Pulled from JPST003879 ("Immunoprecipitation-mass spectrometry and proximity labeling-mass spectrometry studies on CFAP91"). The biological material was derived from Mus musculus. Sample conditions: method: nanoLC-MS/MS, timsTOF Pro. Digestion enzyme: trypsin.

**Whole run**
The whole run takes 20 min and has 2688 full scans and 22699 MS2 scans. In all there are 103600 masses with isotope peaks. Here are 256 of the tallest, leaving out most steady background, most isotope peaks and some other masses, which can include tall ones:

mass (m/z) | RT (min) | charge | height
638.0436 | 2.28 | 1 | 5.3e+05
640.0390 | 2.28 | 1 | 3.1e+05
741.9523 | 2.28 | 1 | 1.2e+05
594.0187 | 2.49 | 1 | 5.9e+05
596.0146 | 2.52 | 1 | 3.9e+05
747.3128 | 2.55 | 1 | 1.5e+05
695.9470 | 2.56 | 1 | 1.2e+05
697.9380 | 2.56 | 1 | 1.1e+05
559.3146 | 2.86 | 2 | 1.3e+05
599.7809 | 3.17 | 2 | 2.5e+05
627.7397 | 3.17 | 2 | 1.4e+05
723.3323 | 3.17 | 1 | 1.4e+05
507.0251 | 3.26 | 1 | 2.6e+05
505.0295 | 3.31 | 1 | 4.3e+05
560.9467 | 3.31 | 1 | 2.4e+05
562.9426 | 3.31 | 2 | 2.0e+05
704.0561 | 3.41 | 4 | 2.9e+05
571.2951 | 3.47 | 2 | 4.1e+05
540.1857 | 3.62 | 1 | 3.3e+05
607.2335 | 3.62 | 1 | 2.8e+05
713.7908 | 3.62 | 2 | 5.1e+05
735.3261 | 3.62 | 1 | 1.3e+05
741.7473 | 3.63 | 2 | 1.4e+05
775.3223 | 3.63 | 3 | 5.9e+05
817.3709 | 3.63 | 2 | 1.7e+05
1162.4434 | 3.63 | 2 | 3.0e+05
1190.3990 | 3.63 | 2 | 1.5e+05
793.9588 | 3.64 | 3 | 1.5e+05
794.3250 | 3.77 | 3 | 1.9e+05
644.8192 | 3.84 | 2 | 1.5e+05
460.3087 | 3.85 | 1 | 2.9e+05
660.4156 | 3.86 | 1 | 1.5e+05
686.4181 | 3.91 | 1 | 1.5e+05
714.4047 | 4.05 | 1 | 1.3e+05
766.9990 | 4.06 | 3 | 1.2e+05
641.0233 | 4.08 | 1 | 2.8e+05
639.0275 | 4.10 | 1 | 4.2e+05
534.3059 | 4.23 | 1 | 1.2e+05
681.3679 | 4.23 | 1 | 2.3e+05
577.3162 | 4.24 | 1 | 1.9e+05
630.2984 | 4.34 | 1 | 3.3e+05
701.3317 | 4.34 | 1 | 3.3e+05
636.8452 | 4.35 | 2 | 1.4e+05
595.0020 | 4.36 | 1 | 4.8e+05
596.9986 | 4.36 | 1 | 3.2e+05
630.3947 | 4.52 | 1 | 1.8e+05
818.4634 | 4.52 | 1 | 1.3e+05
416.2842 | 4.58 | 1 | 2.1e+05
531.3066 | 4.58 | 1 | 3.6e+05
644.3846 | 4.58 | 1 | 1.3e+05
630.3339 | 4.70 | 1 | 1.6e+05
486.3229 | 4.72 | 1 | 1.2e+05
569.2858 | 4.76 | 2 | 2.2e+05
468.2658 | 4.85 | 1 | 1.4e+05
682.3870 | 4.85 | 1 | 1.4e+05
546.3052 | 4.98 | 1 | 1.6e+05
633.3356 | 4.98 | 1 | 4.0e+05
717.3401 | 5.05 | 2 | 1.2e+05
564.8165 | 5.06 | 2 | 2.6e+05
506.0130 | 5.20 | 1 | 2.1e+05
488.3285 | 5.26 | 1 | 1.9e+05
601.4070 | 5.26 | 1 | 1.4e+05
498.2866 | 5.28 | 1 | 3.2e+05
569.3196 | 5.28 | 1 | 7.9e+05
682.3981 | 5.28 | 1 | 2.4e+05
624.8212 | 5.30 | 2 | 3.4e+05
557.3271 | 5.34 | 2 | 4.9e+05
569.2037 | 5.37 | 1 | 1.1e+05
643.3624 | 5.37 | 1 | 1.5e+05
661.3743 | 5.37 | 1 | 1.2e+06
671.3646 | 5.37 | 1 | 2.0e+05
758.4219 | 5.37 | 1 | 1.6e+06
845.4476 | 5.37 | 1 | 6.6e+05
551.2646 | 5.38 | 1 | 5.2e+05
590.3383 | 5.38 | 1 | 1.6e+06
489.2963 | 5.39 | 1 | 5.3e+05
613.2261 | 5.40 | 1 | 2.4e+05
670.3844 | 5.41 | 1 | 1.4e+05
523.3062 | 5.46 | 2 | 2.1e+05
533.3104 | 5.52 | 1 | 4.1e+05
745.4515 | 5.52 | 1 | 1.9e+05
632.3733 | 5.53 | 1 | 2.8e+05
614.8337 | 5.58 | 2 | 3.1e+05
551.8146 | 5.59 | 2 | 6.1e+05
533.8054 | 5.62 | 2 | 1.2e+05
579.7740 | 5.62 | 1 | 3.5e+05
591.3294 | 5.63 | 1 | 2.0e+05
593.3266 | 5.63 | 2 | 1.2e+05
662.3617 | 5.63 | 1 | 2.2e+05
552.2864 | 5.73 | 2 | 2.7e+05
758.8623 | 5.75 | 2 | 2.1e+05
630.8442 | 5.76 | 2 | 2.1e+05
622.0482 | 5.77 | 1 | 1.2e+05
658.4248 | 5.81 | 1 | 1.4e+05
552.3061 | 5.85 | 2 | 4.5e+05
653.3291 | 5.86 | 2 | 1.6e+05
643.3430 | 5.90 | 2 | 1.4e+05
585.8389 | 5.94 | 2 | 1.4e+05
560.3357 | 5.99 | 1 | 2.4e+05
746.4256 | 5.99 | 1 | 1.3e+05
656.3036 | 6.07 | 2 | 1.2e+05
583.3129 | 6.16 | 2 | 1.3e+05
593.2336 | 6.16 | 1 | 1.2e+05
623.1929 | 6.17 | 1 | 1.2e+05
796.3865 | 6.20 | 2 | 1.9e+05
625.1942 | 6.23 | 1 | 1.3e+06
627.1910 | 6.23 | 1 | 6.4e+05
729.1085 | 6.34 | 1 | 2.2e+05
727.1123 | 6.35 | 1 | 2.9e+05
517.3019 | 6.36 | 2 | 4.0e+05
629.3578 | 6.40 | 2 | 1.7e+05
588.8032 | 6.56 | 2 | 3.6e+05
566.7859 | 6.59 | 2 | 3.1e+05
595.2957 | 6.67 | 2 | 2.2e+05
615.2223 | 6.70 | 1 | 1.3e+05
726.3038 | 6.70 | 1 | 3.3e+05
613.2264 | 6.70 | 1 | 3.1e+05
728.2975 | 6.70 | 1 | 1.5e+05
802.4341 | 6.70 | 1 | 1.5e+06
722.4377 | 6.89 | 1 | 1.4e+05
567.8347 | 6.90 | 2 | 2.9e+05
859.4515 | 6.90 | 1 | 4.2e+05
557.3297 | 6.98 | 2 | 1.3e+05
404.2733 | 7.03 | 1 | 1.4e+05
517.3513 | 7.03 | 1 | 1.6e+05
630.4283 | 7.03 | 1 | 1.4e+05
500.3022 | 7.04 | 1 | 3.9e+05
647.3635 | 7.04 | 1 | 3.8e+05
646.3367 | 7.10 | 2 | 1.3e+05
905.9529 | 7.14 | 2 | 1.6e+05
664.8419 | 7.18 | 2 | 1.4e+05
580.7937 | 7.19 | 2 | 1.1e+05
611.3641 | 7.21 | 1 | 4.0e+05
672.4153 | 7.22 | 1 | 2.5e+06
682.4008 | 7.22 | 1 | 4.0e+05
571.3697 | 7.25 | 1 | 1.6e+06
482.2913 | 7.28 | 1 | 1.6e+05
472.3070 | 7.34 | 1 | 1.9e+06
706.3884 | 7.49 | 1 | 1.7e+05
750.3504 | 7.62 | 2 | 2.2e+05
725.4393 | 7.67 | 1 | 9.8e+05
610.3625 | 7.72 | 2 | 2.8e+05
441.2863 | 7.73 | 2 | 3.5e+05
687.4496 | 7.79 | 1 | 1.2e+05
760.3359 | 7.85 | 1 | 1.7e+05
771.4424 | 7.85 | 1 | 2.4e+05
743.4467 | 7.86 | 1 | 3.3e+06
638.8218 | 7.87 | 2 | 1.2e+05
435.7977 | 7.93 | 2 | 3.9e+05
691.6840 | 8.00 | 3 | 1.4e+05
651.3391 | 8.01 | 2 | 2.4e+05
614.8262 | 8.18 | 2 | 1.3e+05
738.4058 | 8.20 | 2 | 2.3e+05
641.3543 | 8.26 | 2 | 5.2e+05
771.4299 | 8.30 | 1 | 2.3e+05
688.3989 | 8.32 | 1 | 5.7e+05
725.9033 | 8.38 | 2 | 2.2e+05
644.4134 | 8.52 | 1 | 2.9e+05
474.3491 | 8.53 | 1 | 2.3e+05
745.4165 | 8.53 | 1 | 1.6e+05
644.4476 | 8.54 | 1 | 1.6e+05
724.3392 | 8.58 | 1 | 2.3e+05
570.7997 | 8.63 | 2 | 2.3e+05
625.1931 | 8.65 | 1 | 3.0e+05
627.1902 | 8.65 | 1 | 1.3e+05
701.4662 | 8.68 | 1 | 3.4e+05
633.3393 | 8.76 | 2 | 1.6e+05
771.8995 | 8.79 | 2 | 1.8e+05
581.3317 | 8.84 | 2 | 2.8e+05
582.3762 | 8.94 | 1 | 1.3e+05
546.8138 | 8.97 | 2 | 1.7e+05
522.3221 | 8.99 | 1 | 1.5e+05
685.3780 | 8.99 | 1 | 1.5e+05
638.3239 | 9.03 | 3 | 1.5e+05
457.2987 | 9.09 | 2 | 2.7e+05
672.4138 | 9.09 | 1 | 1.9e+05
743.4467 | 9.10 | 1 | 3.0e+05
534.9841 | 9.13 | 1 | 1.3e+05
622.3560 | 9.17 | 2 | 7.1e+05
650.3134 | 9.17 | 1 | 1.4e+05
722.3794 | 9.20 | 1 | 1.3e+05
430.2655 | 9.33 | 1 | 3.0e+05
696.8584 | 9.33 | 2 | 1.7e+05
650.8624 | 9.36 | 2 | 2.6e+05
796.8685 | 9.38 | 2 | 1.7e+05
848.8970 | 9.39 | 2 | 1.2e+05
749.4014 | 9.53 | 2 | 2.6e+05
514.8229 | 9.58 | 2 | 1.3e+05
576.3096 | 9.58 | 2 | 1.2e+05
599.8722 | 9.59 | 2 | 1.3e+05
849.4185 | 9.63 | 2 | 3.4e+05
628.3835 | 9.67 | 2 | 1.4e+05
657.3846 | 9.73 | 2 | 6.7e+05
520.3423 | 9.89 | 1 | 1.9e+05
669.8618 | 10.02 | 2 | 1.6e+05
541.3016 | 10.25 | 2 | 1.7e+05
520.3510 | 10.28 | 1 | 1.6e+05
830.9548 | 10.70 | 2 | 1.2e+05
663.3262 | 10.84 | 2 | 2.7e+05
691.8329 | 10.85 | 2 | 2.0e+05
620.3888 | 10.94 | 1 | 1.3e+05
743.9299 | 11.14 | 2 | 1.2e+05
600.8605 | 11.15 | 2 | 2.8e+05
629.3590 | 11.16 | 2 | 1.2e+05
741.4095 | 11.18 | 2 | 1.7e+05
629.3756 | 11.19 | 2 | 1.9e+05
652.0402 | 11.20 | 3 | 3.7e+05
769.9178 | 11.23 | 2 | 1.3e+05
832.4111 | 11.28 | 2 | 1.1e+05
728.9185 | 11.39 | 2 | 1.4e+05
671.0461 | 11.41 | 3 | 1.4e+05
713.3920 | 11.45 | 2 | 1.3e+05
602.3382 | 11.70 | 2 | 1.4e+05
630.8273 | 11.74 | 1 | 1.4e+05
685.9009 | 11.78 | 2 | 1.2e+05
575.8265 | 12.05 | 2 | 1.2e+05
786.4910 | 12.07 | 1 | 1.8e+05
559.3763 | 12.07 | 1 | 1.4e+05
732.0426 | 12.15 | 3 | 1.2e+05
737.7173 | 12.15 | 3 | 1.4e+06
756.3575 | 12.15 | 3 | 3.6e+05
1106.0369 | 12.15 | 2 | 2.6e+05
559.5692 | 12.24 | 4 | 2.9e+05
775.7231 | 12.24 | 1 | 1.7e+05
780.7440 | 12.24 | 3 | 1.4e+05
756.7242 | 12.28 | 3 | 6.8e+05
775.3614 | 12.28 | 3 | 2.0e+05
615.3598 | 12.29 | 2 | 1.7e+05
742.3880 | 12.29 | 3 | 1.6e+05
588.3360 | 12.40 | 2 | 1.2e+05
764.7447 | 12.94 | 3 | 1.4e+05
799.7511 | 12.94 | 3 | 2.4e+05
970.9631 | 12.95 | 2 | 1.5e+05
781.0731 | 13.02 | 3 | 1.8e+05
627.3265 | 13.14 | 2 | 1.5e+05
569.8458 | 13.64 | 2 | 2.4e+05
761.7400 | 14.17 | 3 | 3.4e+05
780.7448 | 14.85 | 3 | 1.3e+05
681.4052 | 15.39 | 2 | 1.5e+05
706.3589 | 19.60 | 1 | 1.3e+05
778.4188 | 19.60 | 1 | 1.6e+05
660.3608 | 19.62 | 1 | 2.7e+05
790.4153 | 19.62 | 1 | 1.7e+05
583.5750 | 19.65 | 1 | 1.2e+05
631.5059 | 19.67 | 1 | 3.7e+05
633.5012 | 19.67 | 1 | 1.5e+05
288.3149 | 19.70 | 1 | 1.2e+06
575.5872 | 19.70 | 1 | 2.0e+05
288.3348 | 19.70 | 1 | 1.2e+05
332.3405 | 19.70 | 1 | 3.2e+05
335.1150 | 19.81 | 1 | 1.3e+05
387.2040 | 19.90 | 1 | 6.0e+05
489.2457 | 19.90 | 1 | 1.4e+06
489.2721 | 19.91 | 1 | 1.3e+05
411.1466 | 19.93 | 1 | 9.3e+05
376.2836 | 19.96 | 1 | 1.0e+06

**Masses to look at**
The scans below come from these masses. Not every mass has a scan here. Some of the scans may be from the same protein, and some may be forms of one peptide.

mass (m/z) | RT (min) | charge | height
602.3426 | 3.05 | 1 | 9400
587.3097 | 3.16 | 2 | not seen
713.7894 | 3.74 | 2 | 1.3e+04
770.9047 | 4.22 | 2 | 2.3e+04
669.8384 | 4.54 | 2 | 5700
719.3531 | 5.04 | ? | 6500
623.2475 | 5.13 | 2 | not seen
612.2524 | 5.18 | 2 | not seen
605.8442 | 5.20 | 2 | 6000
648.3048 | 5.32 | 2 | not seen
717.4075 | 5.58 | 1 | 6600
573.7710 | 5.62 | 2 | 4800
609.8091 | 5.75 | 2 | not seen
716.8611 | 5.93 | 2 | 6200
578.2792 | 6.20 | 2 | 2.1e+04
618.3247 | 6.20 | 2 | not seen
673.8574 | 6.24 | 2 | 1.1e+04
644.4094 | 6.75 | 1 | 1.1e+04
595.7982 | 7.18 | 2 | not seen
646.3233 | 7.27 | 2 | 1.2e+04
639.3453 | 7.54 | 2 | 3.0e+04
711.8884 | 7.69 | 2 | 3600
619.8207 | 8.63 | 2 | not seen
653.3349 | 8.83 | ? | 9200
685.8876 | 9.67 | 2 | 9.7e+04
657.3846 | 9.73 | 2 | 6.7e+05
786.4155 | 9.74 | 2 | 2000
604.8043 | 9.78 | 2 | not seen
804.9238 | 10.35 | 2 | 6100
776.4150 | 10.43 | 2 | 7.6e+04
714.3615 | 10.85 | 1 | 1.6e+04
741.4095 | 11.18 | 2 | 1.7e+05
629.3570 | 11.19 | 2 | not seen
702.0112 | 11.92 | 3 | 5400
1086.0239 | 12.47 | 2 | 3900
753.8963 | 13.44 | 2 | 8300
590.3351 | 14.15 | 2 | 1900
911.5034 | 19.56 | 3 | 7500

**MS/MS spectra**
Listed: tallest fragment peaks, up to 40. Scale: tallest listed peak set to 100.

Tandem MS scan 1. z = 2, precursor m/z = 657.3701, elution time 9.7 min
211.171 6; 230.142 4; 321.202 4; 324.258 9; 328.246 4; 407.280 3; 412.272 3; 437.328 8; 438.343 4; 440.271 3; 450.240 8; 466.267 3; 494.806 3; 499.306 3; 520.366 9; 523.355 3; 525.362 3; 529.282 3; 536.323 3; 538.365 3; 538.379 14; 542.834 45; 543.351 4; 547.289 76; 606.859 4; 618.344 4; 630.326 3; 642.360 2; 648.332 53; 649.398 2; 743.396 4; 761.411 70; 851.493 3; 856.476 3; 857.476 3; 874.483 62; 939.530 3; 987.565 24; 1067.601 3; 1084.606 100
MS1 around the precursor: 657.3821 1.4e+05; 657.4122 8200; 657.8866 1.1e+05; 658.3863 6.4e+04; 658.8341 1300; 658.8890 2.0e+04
Matches:
1. TQPLLLTPESSK (confidence 0.90)
Protein: Cilia- and flagella-associated protein 91 (Cfap91, Q8BRC6)
Fragment annotation: 648.332 (y6+), 649.398 (b6-NH3+), 743.396 (y7-H2O+), 761.411 (y7+), 856.476 (y8-H2O+), 857.476 (y8-NH3+), 874.483 (y8+), 987.565 (y9+), 1067.601 (y10-NH3+), 1084.606 (y10+)

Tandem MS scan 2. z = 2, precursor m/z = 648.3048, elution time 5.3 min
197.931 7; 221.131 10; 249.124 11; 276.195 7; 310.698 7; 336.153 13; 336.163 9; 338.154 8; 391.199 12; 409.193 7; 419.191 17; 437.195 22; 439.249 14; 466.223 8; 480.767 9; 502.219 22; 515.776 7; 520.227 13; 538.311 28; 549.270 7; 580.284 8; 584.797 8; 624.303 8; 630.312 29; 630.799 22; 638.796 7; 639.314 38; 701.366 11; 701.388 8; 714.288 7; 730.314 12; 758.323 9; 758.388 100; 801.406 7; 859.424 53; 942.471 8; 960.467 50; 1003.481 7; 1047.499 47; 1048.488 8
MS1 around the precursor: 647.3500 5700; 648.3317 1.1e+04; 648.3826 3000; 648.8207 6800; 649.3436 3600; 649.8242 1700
Matches:
1. [-17.0265]-QHSTTGYVYTR (confidence 0.99)
Protein: Adenylate kinase 9 (Ak9, G3UYQ4)
Fragment annotation: 502.219 (b9-NH3++), 701.366 (y5+), 730.314 (a7+), 758.323 (b7+), 758.388 (y6+), 859.424 (y7+), 942.471 (y8-H2O+), 960.467 (y8+), 1047.499 (y9+)

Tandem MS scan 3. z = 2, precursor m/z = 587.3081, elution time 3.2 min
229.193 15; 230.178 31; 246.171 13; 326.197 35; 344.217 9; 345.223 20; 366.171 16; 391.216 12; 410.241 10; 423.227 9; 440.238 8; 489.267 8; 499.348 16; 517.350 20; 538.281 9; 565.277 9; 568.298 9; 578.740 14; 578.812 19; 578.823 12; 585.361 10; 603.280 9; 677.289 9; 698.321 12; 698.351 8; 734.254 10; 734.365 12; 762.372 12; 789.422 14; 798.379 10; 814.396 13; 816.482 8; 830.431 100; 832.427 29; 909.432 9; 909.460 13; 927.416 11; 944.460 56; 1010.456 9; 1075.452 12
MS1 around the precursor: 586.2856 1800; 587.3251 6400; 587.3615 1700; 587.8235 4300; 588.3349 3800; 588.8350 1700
Matches:
1. TKNPLDQETK (confidence 0.60)
2. anything else (confidence 0.40)
Protein: Intraflagellar transport protein 140 homolog (Ift140, E9PY46), if the peptide is right
Fragment annotation: 423.227 (b4-H2O+), 830.431 (y7+), 909.432 (b8-NH3+), 944.460 (y8+)

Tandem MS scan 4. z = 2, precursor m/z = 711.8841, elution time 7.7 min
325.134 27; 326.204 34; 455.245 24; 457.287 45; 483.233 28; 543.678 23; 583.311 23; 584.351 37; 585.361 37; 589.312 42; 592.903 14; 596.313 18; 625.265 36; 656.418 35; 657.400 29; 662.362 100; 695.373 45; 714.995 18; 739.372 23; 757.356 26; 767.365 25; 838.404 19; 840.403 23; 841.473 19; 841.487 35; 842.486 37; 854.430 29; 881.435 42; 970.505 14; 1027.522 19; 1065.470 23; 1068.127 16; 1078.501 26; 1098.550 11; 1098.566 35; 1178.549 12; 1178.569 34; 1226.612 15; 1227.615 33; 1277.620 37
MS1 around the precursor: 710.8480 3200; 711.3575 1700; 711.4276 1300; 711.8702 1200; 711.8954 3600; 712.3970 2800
Matches:
1. VPGAAGEGQAPELVK (confidence 0.90)
Protein: Glycerol-3-phosphate acyltransferase 2, mitochondrial (Gpat2, Q14DK4)
Fragment annotation: 585.361 (y5+), 739.372 (a9+), 767.365 (b9+), 838.404 (b10+), 841.473 (y8+), 970.505 (y9+), 1027.522 (y10+), 1098.566 (y11+), 1226.612 (y13+)

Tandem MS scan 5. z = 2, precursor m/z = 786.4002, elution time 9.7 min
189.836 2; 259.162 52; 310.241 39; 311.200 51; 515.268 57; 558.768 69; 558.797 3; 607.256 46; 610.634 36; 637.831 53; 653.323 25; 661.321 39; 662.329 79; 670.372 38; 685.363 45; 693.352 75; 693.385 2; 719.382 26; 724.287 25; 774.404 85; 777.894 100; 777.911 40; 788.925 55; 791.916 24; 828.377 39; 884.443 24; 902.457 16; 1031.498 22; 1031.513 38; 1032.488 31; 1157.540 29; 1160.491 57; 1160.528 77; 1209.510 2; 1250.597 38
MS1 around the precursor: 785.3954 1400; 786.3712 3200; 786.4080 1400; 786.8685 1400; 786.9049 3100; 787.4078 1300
Matches:
1. IGQLEEQLEQE[+57.0215]AK (confidence 0.20)
2. IGQLEEQLE[+57.0215]QEAK (confidence 0.15)
3. anything else (confidence 0.65)
Protein: Myosin-10 (Myh10, Q61879), if the peptide is right
Fragment annotation under the best match: 653.323 (b6-NH3+), 661.321 (y5+), 774.404 (y6+), 777.894 (precursor-NH3++), 884.443 (y7-H2O+), 902.457 (y7+), 1031.498 (y8+), 1160.528 (y9+)

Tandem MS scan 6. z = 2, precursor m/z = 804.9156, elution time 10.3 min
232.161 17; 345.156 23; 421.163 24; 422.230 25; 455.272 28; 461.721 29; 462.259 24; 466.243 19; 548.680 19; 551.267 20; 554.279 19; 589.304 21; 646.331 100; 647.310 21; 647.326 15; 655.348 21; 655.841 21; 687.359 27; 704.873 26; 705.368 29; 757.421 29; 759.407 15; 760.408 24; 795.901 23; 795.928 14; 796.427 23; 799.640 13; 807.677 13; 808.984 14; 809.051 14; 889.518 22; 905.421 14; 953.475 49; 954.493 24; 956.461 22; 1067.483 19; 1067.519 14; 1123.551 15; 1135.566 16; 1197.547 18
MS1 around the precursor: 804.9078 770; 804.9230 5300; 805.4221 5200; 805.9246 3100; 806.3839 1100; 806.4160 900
Matches:
1. LSVIENH[+57.0215]LGDLEGR (confidence 0.40)
2. anything else (confidence 0.60)
Protein: Cilia- and flagella-associated protein 91 (Cfap91, Q8BRC6), if the peptide is right
Fragment annotation: 589.304 (y5+), 646.331 (y11-H2O++), 704.873 (y12++), 759.407 (y7+), 795.928 (precursor-H2O++), 796.427 (precursor-H2O++ isotope), 953.475 (y8+), 1067.519 (y9+), 1135.566 (b10+)

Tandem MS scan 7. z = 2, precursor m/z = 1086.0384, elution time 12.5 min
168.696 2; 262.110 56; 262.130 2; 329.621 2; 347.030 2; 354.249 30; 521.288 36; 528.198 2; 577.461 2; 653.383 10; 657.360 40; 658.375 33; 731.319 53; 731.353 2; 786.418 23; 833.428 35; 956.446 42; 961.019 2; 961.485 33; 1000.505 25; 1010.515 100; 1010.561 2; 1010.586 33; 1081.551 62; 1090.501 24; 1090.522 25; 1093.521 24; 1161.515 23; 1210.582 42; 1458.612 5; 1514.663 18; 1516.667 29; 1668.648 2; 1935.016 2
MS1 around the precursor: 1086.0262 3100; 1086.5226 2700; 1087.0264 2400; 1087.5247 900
Matches:
1. LFVC[+57.0215]EALQEAPGAQPQAVDK (confidence 0.90)
Protein: Intraflagellar transport protein 140 homolog (Ift140, E9PY46)
Fragment annotation: 657.360 (y6+), 833.428 (b7+), 961.485 (b8+), 1010.515 (y10+), 1081.551 (y11+), 1090.522 (b9+), 1210.582 (y12+)

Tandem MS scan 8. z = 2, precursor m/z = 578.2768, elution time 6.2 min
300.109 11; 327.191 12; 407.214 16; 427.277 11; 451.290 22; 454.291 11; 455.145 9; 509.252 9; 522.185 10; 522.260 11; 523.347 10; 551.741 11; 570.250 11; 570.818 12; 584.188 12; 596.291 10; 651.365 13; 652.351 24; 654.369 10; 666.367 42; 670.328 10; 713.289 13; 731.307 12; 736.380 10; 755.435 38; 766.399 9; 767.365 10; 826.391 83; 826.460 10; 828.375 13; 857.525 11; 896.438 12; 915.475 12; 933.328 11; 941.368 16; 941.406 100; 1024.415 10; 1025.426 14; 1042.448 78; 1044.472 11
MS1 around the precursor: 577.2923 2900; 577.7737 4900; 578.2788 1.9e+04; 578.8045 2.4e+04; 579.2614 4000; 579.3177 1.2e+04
Matches:
1. ITDC[+57.0215]SQYLR (confidence 0.98)
Protein: WD repeat-containing protein 19 (Wdr19, Q3UGF1)
Fragment annotation: 666.367 (y5+), 826.391 (y6+), 941.406 (y7+), 1025.426 (y8-NH3+), 1042.448 (y8+)

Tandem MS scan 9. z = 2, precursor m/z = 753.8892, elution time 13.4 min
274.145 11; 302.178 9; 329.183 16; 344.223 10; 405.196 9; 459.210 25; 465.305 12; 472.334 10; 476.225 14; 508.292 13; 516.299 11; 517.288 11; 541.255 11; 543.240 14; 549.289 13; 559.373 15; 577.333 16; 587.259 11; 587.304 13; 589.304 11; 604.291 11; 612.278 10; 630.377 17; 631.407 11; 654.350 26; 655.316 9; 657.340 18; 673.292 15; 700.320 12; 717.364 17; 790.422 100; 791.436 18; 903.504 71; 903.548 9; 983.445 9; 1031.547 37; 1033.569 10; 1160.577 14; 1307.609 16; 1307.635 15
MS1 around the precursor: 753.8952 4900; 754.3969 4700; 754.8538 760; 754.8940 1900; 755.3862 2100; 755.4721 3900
Matches:
1. AQFEQLC[+57.0215]ASLLAR (confidence 0.90)
Protein: Heat shock 70 kDa protein 4L (Hspa4l, P48722)
Fragment annotation: 654.350 (y11++), 700.320 (b6-NH3+), 717.364 (b6+), 790.422 (y7+), 903.504 (y8+), 1031.547 (y9+)

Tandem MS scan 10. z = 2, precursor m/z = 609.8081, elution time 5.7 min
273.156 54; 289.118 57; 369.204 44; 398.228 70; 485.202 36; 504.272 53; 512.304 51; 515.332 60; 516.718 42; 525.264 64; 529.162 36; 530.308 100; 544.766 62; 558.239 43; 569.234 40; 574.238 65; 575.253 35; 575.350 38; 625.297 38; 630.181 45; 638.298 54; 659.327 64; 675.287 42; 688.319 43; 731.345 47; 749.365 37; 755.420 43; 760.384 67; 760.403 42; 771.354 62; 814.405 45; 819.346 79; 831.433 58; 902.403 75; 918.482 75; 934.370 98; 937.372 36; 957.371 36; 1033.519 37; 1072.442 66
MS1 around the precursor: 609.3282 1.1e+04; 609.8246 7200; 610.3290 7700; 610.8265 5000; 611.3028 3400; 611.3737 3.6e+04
Matches:
1. HYGESITNIGK (confidence 0.25)
2. anything else (confidence 0.75)
Protein: DDHD domain containing 1 (Ddhd1, F8WIJ5), if the peptide is right
Fragment annotation: 902.403 (b8+), 918.482 (y9+)

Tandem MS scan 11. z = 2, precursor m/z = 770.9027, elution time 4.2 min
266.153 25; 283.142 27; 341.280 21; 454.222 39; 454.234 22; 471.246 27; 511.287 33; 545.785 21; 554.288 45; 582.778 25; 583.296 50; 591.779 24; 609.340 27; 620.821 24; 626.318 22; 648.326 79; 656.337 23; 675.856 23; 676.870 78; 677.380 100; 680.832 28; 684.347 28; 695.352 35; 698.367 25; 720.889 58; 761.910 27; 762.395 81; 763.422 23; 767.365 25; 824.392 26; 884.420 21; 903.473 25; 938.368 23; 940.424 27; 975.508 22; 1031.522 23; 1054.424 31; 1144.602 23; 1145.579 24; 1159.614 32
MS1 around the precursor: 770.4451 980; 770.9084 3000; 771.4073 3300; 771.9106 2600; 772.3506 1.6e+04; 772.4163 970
Matches:
1. TSHALQED[+57.0215]DKLVK (confidence 0.25)
2. TSHALQEDD[+57.0215]KLVK (confidence 0.25)
3. TSHALQE[+57.0215]DDKLVK (confidence 0.10)
4. anything else (confidence 0.40)
Protein: Cilia- and flagella-associated protein 91 (Cfap91, Q8BRC6), if the peptide is right
Fragment annotation under the best match: 582.778 (b10-H2O++), 591.779 (b10++), 648.326 (b11++), 676.870 (y11++), 761.910 (precursor-H2O++), 762.395 (precursor-NH3++), 767.365 (b7+), 903.473 (y7+), 1031.522 (y8+), 1054.424 (b9+), 1144.602 (y9+)

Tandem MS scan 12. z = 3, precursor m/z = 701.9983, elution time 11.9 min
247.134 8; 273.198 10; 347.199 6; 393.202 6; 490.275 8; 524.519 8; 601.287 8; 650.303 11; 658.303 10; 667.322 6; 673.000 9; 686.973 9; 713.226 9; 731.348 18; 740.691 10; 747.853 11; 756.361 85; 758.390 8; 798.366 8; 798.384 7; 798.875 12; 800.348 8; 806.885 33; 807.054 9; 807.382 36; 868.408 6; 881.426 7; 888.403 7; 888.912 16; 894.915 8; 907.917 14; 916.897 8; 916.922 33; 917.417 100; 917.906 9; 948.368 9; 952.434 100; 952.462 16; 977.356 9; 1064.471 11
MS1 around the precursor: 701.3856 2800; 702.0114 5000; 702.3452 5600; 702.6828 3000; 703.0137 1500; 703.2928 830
Matches:
1. SLAGYTPVNHFWDQSEPR (confidence 0.90)
Protein: Intraflagellar transport protein 140 homolog (Ift140, E9PY46)
Fragment annotation: 601.287 (y9++), 658.303 (y10++), 731.348 (y6+), 747.853 (y12-NH3++), 756.361 (y12++), 798.366 (y13-NH3++), 798.875 (y13-NH3++ isotope), 806.885 (y13++), 807.382 (y13++ isotope), 888.403 (y14++), 907.917 (b16-H2O++), 916.922 (b16++), 917.417 (y7+), 952.434 (y16++), 1064.471 (y8+)

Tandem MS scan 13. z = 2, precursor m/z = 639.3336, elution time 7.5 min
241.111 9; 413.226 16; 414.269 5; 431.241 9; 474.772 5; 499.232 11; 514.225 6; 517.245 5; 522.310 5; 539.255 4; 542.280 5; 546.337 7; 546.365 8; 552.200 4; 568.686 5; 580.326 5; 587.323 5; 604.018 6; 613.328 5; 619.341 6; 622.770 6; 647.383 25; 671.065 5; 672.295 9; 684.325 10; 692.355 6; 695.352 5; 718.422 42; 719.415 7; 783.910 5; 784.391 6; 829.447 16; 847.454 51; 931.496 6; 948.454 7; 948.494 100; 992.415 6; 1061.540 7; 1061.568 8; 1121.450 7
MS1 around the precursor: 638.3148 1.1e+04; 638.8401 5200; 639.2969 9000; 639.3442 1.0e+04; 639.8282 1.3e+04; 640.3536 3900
Matches:
1. DTITEATNTAIK (confidence 0.90)
Protein: Adenylate kinase 9 (Ak9, G3UYQ4)
Fragment annotation: 414.269 (y4-H2O+), 647.383 (y6+), 718.422 (y7+), 829.447 (y8-H2O+), 847.454 (y8+), 948.494 (y9+), 1061.568 (y10+)

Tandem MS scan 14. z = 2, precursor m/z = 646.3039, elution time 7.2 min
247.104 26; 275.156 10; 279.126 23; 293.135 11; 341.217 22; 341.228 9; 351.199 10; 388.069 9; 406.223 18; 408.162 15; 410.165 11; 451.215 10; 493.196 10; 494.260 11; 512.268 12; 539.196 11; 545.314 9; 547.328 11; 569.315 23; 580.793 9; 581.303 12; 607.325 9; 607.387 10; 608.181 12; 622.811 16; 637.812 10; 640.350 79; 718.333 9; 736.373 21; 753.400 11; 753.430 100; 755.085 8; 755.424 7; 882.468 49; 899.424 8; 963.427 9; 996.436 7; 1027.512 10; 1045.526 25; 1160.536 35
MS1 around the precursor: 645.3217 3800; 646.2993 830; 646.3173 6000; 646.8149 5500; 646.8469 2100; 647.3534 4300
Matches:
1. MDYELAEVH[+57.0215]K (confidence 0.50)
2. MDYELAE[+57.0215]VHK (confidence 0.20)
3. anything else (confidence 0.30)
Protein: Cilia- and flagella-associated protein 91 (Cfap91, Q8BRC6), if the peptide is right
Fragment annotation under the best match: 569.315 (y4+), 580.793 (y9++), 640.350 (y5+), 753.430 (y6+), 882.468 (y7+), 1027.512 (y8-H2O+), 1045.526 (y8+), 1160.536 (y9+)

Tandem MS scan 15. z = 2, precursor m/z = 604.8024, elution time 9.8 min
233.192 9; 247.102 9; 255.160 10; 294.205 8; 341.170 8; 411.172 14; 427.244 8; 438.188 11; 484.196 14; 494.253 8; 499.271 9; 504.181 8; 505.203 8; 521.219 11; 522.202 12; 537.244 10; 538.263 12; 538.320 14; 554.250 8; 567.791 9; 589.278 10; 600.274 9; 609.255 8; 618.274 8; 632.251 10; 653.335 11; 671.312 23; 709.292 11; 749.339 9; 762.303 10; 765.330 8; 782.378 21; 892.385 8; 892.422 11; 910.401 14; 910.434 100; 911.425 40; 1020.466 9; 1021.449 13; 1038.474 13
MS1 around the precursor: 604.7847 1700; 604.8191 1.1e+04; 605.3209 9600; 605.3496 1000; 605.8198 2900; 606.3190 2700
Matches: no peptide assigned

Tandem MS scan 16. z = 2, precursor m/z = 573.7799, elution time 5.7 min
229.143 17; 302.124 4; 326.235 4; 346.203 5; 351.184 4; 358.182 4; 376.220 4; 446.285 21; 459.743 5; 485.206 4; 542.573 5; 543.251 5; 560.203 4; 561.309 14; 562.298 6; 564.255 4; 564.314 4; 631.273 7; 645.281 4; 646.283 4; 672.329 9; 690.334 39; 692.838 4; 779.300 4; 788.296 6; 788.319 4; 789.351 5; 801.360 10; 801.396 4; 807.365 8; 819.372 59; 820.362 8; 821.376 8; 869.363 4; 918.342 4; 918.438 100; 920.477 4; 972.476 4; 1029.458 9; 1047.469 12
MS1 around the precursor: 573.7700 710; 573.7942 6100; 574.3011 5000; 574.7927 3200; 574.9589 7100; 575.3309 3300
Matches:
1. VEVEEDGELK (confidence 0.90)
Protein: DnaJ homolog subfamily B member 3 (Dnajb3, O35723)
Fragment annotation: 672.329 (y6-H2O+), 690.334 (y6+), 801.360 (y7-H2O+), 819.372 (y7+), 869.363 (b8-H2O+), 918.438 (y8+), 1029.458 (y9-H2O+), 1047.469 (y9+)

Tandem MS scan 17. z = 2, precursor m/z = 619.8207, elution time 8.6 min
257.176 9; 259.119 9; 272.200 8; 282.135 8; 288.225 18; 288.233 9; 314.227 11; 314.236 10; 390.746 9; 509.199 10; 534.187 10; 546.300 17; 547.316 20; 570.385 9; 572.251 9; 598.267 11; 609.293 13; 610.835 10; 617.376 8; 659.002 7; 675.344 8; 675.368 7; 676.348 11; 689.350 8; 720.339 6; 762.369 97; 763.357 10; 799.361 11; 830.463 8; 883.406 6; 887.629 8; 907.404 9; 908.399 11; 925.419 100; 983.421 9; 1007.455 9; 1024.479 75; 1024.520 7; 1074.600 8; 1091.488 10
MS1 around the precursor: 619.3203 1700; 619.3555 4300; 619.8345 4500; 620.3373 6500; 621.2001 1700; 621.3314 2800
Matches:
1. LTVYSEEELR (confidence 0.90)
Protein: Pericentriolar material 1 protein (Pcm1, Q9R0L6)
Fragment annotation: 546.300 (b5-H2O+), 675.344 (y5+), 762.369 (y6+), 907.404 (y7-H2O+), 908.399 (y7-NH3+), 925.419 (y7+), 1007.455 (y8-NH3+), 1024.479 (y8+)

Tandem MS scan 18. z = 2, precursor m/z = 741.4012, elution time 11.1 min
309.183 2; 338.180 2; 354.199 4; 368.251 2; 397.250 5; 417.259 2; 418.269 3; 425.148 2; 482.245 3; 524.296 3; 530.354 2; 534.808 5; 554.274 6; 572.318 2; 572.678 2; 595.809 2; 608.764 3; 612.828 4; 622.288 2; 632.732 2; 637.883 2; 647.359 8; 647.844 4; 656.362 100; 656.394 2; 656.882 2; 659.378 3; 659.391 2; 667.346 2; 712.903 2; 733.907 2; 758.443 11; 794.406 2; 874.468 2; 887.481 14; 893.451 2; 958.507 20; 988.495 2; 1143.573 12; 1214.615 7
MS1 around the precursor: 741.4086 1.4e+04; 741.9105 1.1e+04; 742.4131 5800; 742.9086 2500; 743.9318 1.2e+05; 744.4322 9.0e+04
Matches:
1. GLPAGQAEVEIIER (confidence 0.99)
Protein: Cilia- and flagella-associated protein 91 (Cfap91, Q8BRC6)
Fragment annotation: 647.844 (y12-NH3++), 656.362 (y12++), 659.378 (y5+), 712.903 (y13++), 758.443 (y6+), 887.481 (y7+), 958.507 (y8+), 1214.615 (y11+)

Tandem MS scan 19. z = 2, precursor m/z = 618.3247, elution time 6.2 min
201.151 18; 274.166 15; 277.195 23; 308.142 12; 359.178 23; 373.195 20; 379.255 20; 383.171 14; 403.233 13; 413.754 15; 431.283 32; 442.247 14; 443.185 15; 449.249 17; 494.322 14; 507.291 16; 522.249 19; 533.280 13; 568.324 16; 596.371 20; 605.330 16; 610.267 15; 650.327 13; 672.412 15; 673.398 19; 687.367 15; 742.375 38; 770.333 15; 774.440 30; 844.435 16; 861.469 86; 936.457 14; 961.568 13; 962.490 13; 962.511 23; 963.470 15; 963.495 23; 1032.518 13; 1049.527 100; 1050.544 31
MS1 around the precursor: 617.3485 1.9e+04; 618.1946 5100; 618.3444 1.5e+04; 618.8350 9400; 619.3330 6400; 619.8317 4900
Matches:
1. SVSTSTEIINGK (confidence 0.99)
Protein: DnaJ homolog subfamily B member 3 (Dnajb3, O35723)
Fragment annotation: 673.398 (y6+), 774.440 (y7+), 844.435 (y8-NH3+), 861.469 (y8+), 962.511 (y9+), 1032.518 (b10+), 1049.527 (y10+)

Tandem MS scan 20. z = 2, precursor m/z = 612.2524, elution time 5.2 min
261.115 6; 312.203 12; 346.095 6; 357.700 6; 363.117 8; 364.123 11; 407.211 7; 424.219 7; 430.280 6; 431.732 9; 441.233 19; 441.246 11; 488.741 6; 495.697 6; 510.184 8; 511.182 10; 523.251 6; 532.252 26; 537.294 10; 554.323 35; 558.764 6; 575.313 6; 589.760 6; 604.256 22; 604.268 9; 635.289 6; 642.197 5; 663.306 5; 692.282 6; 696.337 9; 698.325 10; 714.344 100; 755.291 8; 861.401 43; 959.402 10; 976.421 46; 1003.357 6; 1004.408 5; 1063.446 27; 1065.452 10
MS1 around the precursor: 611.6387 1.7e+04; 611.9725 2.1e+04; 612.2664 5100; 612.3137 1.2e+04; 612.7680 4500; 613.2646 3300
Matches:
1. C[+57.0215]SDFC[+57.0215]IEHR (confidence 0.98)
Protein: Intraflagellar transport protein 140 homolog (Ift140, E9PY46)
Fragment annotation: 696.337 (y5-H2O+), 714.344 (y5+), 861.401 (y6+), 959.402 (y7-NH3+), 976.421 (y7+), 1063.446 (y8+)

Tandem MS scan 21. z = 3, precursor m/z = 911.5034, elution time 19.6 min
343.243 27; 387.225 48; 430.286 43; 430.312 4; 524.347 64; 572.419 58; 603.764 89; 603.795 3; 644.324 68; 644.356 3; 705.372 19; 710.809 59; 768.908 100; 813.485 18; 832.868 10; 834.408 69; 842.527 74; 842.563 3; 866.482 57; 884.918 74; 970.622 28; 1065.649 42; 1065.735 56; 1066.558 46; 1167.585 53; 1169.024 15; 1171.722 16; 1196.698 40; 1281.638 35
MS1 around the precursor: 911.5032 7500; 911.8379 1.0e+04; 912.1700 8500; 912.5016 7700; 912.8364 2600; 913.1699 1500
Matches:
1. FFDRPFLPFLQQMPLNVVLSPVK (confidence 0.60)
2. anything else (confidence 0.40)
Protein: Cilia- and flagella-associated protein 91 (Cfap91, Q8BRC6), if the peptide is right
Fragment annotation: 768.908 (b12++), 834.408 (b13++), 1065.649 (y10+), 1167.585 (b9+), 1196.698 (y11+)

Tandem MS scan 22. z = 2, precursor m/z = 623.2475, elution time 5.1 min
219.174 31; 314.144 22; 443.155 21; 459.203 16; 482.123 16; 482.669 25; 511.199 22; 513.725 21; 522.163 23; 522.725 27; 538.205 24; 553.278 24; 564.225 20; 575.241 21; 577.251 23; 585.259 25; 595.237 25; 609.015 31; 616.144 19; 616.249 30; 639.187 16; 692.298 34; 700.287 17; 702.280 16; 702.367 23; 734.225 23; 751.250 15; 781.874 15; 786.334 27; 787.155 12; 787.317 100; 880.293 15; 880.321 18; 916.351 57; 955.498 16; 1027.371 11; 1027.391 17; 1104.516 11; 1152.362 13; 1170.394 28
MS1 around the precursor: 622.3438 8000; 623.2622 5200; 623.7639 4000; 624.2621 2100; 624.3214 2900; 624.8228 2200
Matches:
1. SNQESDC[+57.0215]MFK (confidence 0.90)
Protein: Glycerol-3-phosphate phosphatase (Pgp, Q8CHP8)
Fragment annotation: 585.259 (y4+), 700.287 (y5+), 787.317 (y6+), 916.351 (y7+), 1027.391 (y8-NH3+)

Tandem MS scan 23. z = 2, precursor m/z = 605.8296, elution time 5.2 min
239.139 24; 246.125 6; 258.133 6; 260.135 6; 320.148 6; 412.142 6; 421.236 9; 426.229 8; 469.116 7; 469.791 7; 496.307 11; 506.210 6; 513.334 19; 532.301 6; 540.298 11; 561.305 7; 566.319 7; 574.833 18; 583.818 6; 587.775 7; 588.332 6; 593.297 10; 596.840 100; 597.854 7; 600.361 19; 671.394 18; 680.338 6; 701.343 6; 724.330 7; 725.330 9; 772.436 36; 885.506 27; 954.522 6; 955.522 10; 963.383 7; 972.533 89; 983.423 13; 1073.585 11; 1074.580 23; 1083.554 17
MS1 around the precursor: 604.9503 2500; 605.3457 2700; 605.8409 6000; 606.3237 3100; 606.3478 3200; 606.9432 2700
Matches:
1. HTSLTASPQLR (confidence 0.99)
Protein: BTB/POZ domain-containing protein KCTD19 (Kctd19, Q562E2)
Fragment annotation: 426.229 (internal SPQL), 593.297 (b6-H2O+), 671.394 (y6+), 680.338 (b7-H2O+), 772.436 (y7+), 885.506 (y8+), 954.522 (y9-H2O+), 955.522 (y9-NH3+), 972.533 (y9+), 1073.585 (y10+)

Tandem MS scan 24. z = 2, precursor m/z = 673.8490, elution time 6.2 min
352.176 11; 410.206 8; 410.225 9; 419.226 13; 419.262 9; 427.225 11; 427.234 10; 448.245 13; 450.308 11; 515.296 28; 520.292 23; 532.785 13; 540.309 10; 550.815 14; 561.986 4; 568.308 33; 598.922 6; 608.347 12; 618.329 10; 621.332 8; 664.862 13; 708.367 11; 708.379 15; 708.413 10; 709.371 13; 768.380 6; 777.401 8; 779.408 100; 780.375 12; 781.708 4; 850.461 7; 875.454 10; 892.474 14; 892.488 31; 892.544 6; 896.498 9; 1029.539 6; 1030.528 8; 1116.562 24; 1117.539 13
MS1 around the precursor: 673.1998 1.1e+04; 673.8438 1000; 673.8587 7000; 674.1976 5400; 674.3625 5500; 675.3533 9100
Matches:
1. MVSHLAEEFKR (confidence 0.99)
Protein: Heat shock-related 70 kDa protein 2 (Hspa2, P17156)
Fragment annotation: 708.367 (y5+), 768.380 (b7+), 779.408 (y6+), 875.454 (y7-NH3+), 892.488 (y7+), 1029.539 (y8+), 1116.562 (y9+)

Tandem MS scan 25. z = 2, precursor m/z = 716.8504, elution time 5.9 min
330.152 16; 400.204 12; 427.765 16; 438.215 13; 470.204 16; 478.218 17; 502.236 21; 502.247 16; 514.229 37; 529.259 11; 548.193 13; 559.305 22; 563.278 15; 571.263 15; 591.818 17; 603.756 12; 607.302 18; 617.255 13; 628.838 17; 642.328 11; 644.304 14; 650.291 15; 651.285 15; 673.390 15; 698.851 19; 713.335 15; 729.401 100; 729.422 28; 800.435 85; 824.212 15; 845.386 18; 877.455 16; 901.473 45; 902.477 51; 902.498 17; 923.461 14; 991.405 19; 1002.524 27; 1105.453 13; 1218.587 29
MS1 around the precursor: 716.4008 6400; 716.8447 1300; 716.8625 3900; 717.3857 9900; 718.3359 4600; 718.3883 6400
Matches:
1. DVDTTTAGINAQAR (confidence 0.90)
Protein: Ras-associating and dilute domain-containing protein (Radil, Q69Z89)
Fragment annotation: 559.305 (y5+), 729.401 (y7+), 800.435 (y8+), 901.473 (y9+), 902.477 (y9+ isotope), 1002.524 (y10+), 1218.587 (y12+)

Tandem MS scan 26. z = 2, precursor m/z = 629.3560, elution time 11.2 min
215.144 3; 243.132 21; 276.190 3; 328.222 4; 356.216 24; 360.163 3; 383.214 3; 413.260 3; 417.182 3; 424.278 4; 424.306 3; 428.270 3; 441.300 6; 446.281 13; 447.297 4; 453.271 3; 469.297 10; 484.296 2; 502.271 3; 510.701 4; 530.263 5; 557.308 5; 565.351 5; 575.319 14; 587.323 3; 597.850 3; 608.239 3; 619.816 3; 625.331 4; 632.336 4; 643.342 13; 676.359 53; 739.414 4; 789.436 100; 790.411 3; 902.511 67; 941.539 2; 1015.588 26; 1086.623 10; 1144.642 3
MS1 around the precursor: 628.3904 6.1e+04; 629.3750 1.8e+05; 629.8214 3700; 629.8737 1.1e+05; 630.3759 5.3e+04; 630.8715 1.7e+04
Matches:
1. LEILSALEVDR (confidence 0.90)
Protein: Hemicentin-1 (Hmcn1, D3YXG0)
Fragment annotation: 243.132 (b2+), 328.222 (a3+), 356.216 (b3+), 469.297 (b4+), 902.511 (y8+), 1015.588 (y9+), 1144.642 (y10+)

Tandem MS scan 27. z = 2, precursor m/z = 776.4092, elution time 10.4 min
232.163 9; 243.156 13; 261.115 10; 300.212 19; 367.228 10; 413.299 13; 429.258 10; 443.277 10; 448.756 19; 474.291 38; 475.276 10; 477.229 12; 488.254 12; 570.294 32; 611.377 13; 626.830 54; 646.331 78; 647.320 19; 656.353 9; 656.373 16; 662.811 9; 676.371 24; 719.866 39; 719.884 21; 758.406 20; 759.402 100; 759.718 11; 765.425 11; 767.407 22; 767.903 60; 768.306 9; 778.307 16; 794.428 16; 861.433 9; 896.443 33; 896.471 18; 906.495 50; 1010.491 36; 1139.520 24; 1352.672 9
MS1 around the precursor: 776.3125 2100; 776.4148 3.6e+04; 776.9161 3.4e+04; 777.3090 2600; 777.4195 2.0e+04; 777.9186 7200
Matches:
1. LSVIENHLGDLEGR (confidence 0.90)
Protein: Cilia- and flagella-associated protein 91 (Cfap91, Q8BRC6)
Fragment annotation: 626.830 (y11++), 656.353 (b6+), 719.866 (y13++), 759.402 (y7+), 767.407 (precursor-H2O++), 767.903 (precursor-NH3++), 896.471 (y8+), 906.495 (b8+), 1010.491 (y9+)

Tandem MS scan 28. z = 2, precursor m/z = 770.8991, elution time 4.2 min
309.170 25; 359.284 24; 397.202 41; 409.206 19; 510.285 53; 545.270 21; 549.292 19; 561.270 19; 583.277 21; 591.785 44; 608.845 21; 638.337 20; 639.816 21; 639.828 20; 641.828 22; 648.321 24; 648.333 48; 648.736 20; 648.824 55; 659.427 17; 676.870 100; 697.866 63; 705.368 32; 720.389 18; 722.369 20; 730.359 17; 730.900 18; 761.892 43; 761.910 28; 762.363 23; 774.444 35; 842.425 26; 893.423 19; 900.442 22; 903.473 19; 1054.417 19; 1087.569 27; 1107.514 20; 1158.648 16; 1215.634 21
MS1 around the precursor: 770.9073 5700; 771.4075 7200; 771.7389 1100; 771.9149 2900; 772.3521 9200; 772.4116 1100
Matches:
1. TSHALQEDD[+57.0215]KLVK (confidence 0.30)
2. TSHALQEDDK[+57.0215]LVK (confidence 0.15)
3. TSHALQED[+57.0215]DKLVK (confidence 0.05)
4. anything else (confidence 0.50)
Protein: Cilia- and flagella-associated protein 91 (Cfap91, Q8BRC6), if the peptide is right
Fragment annotation under the best match: 583.277 (b10-NH3++), 591.785 (b10++), 638.337 (b6+), 639.816 (b11-NH3++), 648.321 (b11++), 659.427 (y5+), 676.870 (y11++), 697.866 (b12++), 720.389 (y12++), 761.892 (precursor-H2O++), 774.444 (y6+), 903.473 (y7+)

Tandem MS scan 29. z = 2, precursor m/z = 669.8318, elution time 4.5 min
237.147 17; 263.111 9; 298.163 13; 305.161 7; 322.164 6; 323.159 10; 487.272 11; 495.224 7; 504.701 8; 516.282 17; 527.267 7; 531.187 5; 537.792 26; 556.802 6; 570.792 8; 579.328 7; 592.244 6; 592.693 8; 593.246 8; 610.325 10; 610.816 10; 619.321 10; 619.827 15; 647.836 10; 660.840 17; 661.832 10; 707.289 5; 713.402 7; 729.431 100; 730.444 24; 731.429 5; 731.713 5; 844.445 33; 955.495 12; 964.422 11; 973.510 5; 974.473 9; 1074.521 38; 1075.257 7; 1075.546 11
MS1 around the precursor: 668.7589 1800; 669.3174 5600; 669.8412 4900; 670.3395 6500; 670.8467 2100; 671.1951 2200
Matches:
1. TYTEDPKESLR (confidence 0.99)
Protein: Intraflagellar transport protein 140 homolog (Ift140, E9PY46)
Fragment annotation: 707.289 (b6+), 729.431 (y6+), 844.445 (y7+), 955.495 (y8-H2O+), 964.422 (b8+), 973.510 (y8+), 1074.521 (y9+)

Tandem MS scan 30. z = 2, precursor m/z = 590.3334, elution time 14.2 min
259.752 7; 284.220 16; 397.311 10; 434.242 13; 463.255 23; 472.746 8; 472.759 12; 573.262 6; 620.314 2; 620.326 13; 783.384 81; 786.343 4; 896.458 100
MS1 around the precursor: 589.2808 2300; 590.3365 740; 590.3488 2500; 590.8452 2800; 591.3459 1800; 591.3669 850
Matches:
1. LIGIKDMYAR (confidence 0.60)
2. anything else (confidence 0.40)
Protein: Small ribosomal subunit protein uS5m (Mrps5, Q99N87), if the peptide is right
Fragment annotation: 783.384 (y6+), 896.458 (y7+)

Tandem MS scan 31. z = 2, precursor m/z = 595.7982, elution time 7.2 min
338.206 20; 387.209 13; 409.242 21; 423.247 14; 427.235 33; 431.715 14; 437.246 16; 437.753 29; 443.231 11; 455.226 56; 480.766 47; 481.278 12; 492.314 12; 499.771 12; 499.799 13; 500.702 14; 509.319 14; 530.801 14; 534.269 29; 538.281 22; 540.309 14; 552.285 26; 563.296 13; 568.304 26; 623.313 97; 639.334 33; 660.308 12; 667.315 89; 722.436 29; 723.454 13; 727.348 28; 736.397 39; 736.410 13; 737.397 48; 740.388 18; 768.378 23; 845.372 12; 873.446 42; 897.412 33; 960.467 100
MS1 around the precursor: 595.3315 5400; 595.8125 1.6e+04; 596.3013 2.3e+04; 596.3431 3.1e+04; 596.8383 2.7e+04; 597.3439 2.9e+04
Relative to scan 24, this peptide measures about 156.10 Da lighter. Shared peaks include scan 24's b7+. Moved by the same mass: scan 24's y6+ to 623.313 (y5+ here), y7+ to 736.397 (y6+ here), y8+ to 873.446 (y7+ here), y9+ to 960.467 (y8+ here).
Matches:
1. MVSHLAEEFK (confidence 0.99)
Protein: Heat shock-related 70 kDa protein 2 (Hspa2, P17156)
Fragment annotation: 534.269 (y4-H2O+), 568.304 (b5+), 623.313 (y5+), 639.334 (b6+), 736.397 (y6+), 740.388 (a7+), 768.378 (b7+), 873.446 (y7+), 897.412 (b8+), 960.467 (y8+)

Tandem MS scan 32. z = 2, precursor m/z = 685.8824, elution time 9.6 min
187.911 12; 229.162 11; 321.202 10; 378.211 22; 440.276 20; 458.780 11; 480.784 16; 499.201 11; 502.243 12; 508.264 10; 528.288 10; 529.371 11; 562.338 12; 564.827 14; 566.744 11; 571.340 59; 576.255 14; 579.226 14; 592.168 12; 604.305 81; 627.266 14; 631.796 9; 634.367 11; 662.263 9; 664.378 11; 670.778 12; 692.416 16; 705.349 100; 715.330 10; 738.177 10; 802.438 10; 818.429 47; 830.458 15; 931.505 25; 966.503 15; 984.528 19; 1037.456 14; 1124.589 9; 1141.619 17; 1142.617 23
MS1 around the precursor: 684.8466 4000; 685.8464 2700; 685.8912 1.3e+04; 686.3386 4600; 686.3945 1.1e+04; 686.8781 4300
Matches:
1. TQPLLLTPE[+57.0215]SSK (confidence 0.35)
2. anything else (confidence 0.65)
Protein: Cilia- and flagella-associated protein 91 (Cfap91, Q8BRC6), if the peptide is right
Fragment annotation: 604.305 (y5+), 705.349 (y6+), 818.429 (y7+), 931.505 (y8+)

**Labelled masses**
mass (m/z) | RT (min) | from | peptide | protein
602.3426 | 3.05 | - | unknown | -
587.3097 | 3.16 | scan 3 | TKNPLDQETK (uncertain) | Ift140, if the peptide is right
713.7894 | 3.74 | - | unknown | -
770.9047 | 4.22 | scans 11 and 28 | TSHALQEDD[+57.0215]KLVK (only a guess) | Cfap91, if the peptide is right
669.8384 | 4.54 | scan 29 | TYTEDPKESLR | Ift140
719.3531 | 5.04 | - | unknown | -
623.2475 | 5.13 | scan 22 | SNQESDC[+57.0215]MFK | Pgp
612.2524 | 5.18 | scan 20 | C[+57.0215]SDFC[+57.0215]IEHR | Ift140
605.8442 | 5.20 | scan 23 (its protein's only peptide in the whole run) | HTSLTASPQLR | Kctd19 (rests on one peptide)
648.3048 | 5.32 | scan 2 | [-17.0265]-QHSTTGYVYTR | Ak9
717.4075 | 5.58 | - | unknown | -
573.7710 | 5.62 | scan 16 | VEVEEDGELK | Dnajb3
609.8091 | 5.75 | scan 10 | HYGESITNIGK (only a guess) | Ddhd1, if the peptide is right
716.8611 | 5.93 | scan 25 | DVDTTTAGINAQAR | Radil
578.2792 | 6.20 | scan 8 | ITDC[+57.0215]SQYLR | Wdr19
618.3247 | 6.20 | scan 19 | SVSTSTEIINGK | Dnajb3
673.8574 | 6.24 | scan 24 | MVSHLAEEFKR | Hspa2
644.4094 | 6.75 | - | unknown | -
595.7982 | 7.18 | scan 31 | MVSHLAEEFK | Hspa2
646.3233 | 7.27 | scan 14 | MDYELAEVH[+57.0215]K (uncertain) | Cfap91, if the peptide is right
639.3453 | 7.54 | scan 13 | DTITEATNTAIK | Ak9
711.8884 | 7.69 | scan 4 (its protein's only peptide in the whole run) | VPGAAGEGQAPELVK | Gpat2 (rests on one peptide)
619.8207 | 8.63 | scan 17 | LTVYSEEELR | Pcm1
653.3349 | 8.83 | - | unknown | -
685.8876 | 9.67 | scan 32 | TQPLLLTPE[+57.0215]SSK (only a guess) | Cfap91, if the peptide is right
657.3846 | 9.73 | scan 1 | TQPLLLTPESSK | Cfap91
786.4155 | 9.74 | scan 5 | IGQLEEQLEQE[+57.0215]AK (only a guess) | Myh10, if the peptide is right
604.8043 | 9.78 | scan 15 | unknown | -
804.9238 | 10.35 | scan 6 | LSVIENH[+57.0215]LGDLEGR (only a guess) | Cfap91, if the peptide is right
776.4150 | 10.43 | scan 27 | LSVIENHLGDLEGR | Cfap91
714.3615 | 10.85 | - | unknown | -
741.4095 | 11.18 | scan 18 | GLPAGQAEVEIIER | Cfap91
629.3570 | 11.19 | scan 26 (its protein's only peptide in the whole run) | LEILSALEVDR | Hmcn1 (rests on one peptide)
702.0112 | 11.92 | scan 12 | SLAGYTPVNHFWDQSEPR | Ift140
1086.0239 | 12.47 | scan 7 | LFVC[+57.0215]EALQEAPGAQPQAVDK | Ift140
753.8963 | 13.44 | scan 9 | AQFEQLC[+57.0215]ASLLAR | Hspa4l
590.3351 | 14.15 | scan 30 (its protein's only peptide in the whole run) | LIGIKDMYAR (uncertain) | Mrps5, if the peptide is right (rests on one peptide)
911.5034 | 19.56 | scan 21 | FFDRPFLPFLQQMPLNVVLSPVK (uncertain) | Cfap91, if the peptide is right

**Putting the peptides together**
- Scans 1, 18 and 27: 3 peptides of Cilia- and flagella-associated protein 91 (Cfap91, Q8BRC6). These scans cover residues 167-178, 229-242 and 560-573 of its 783 residues. Scans 6, 11, 14, 21, 28 and 32 may belong here too.
- Scans 2 and 13: 2 peptides of Adenylate kinase 9 (Ak9, G3UYQ4). These scans cover residues 164-174 and 441-452 of its 1894 residues.
- Scans 7, 12, 20 and 29: 4 peptides of Intraflagellar transport protein 140 homolog (Ift140, E9PY46). These scans cover residues 642-679, 1130-1138 and 1349-1359 of its 1464 residues. Scan 3 may belong here too.
- Scans 16 and 19: 2 peptides of DnaJ homolog subfamily B member 3 (Dnajb3, O35723). These scans cover residues 191-202 and 217-226 of its 242 residues.
- Scans 24 and 31: 2 peptides of Heat shock-related 70 kDa protein 2 (Hspa2, P17156). These scans cover residues 240-250 of its 633 residues.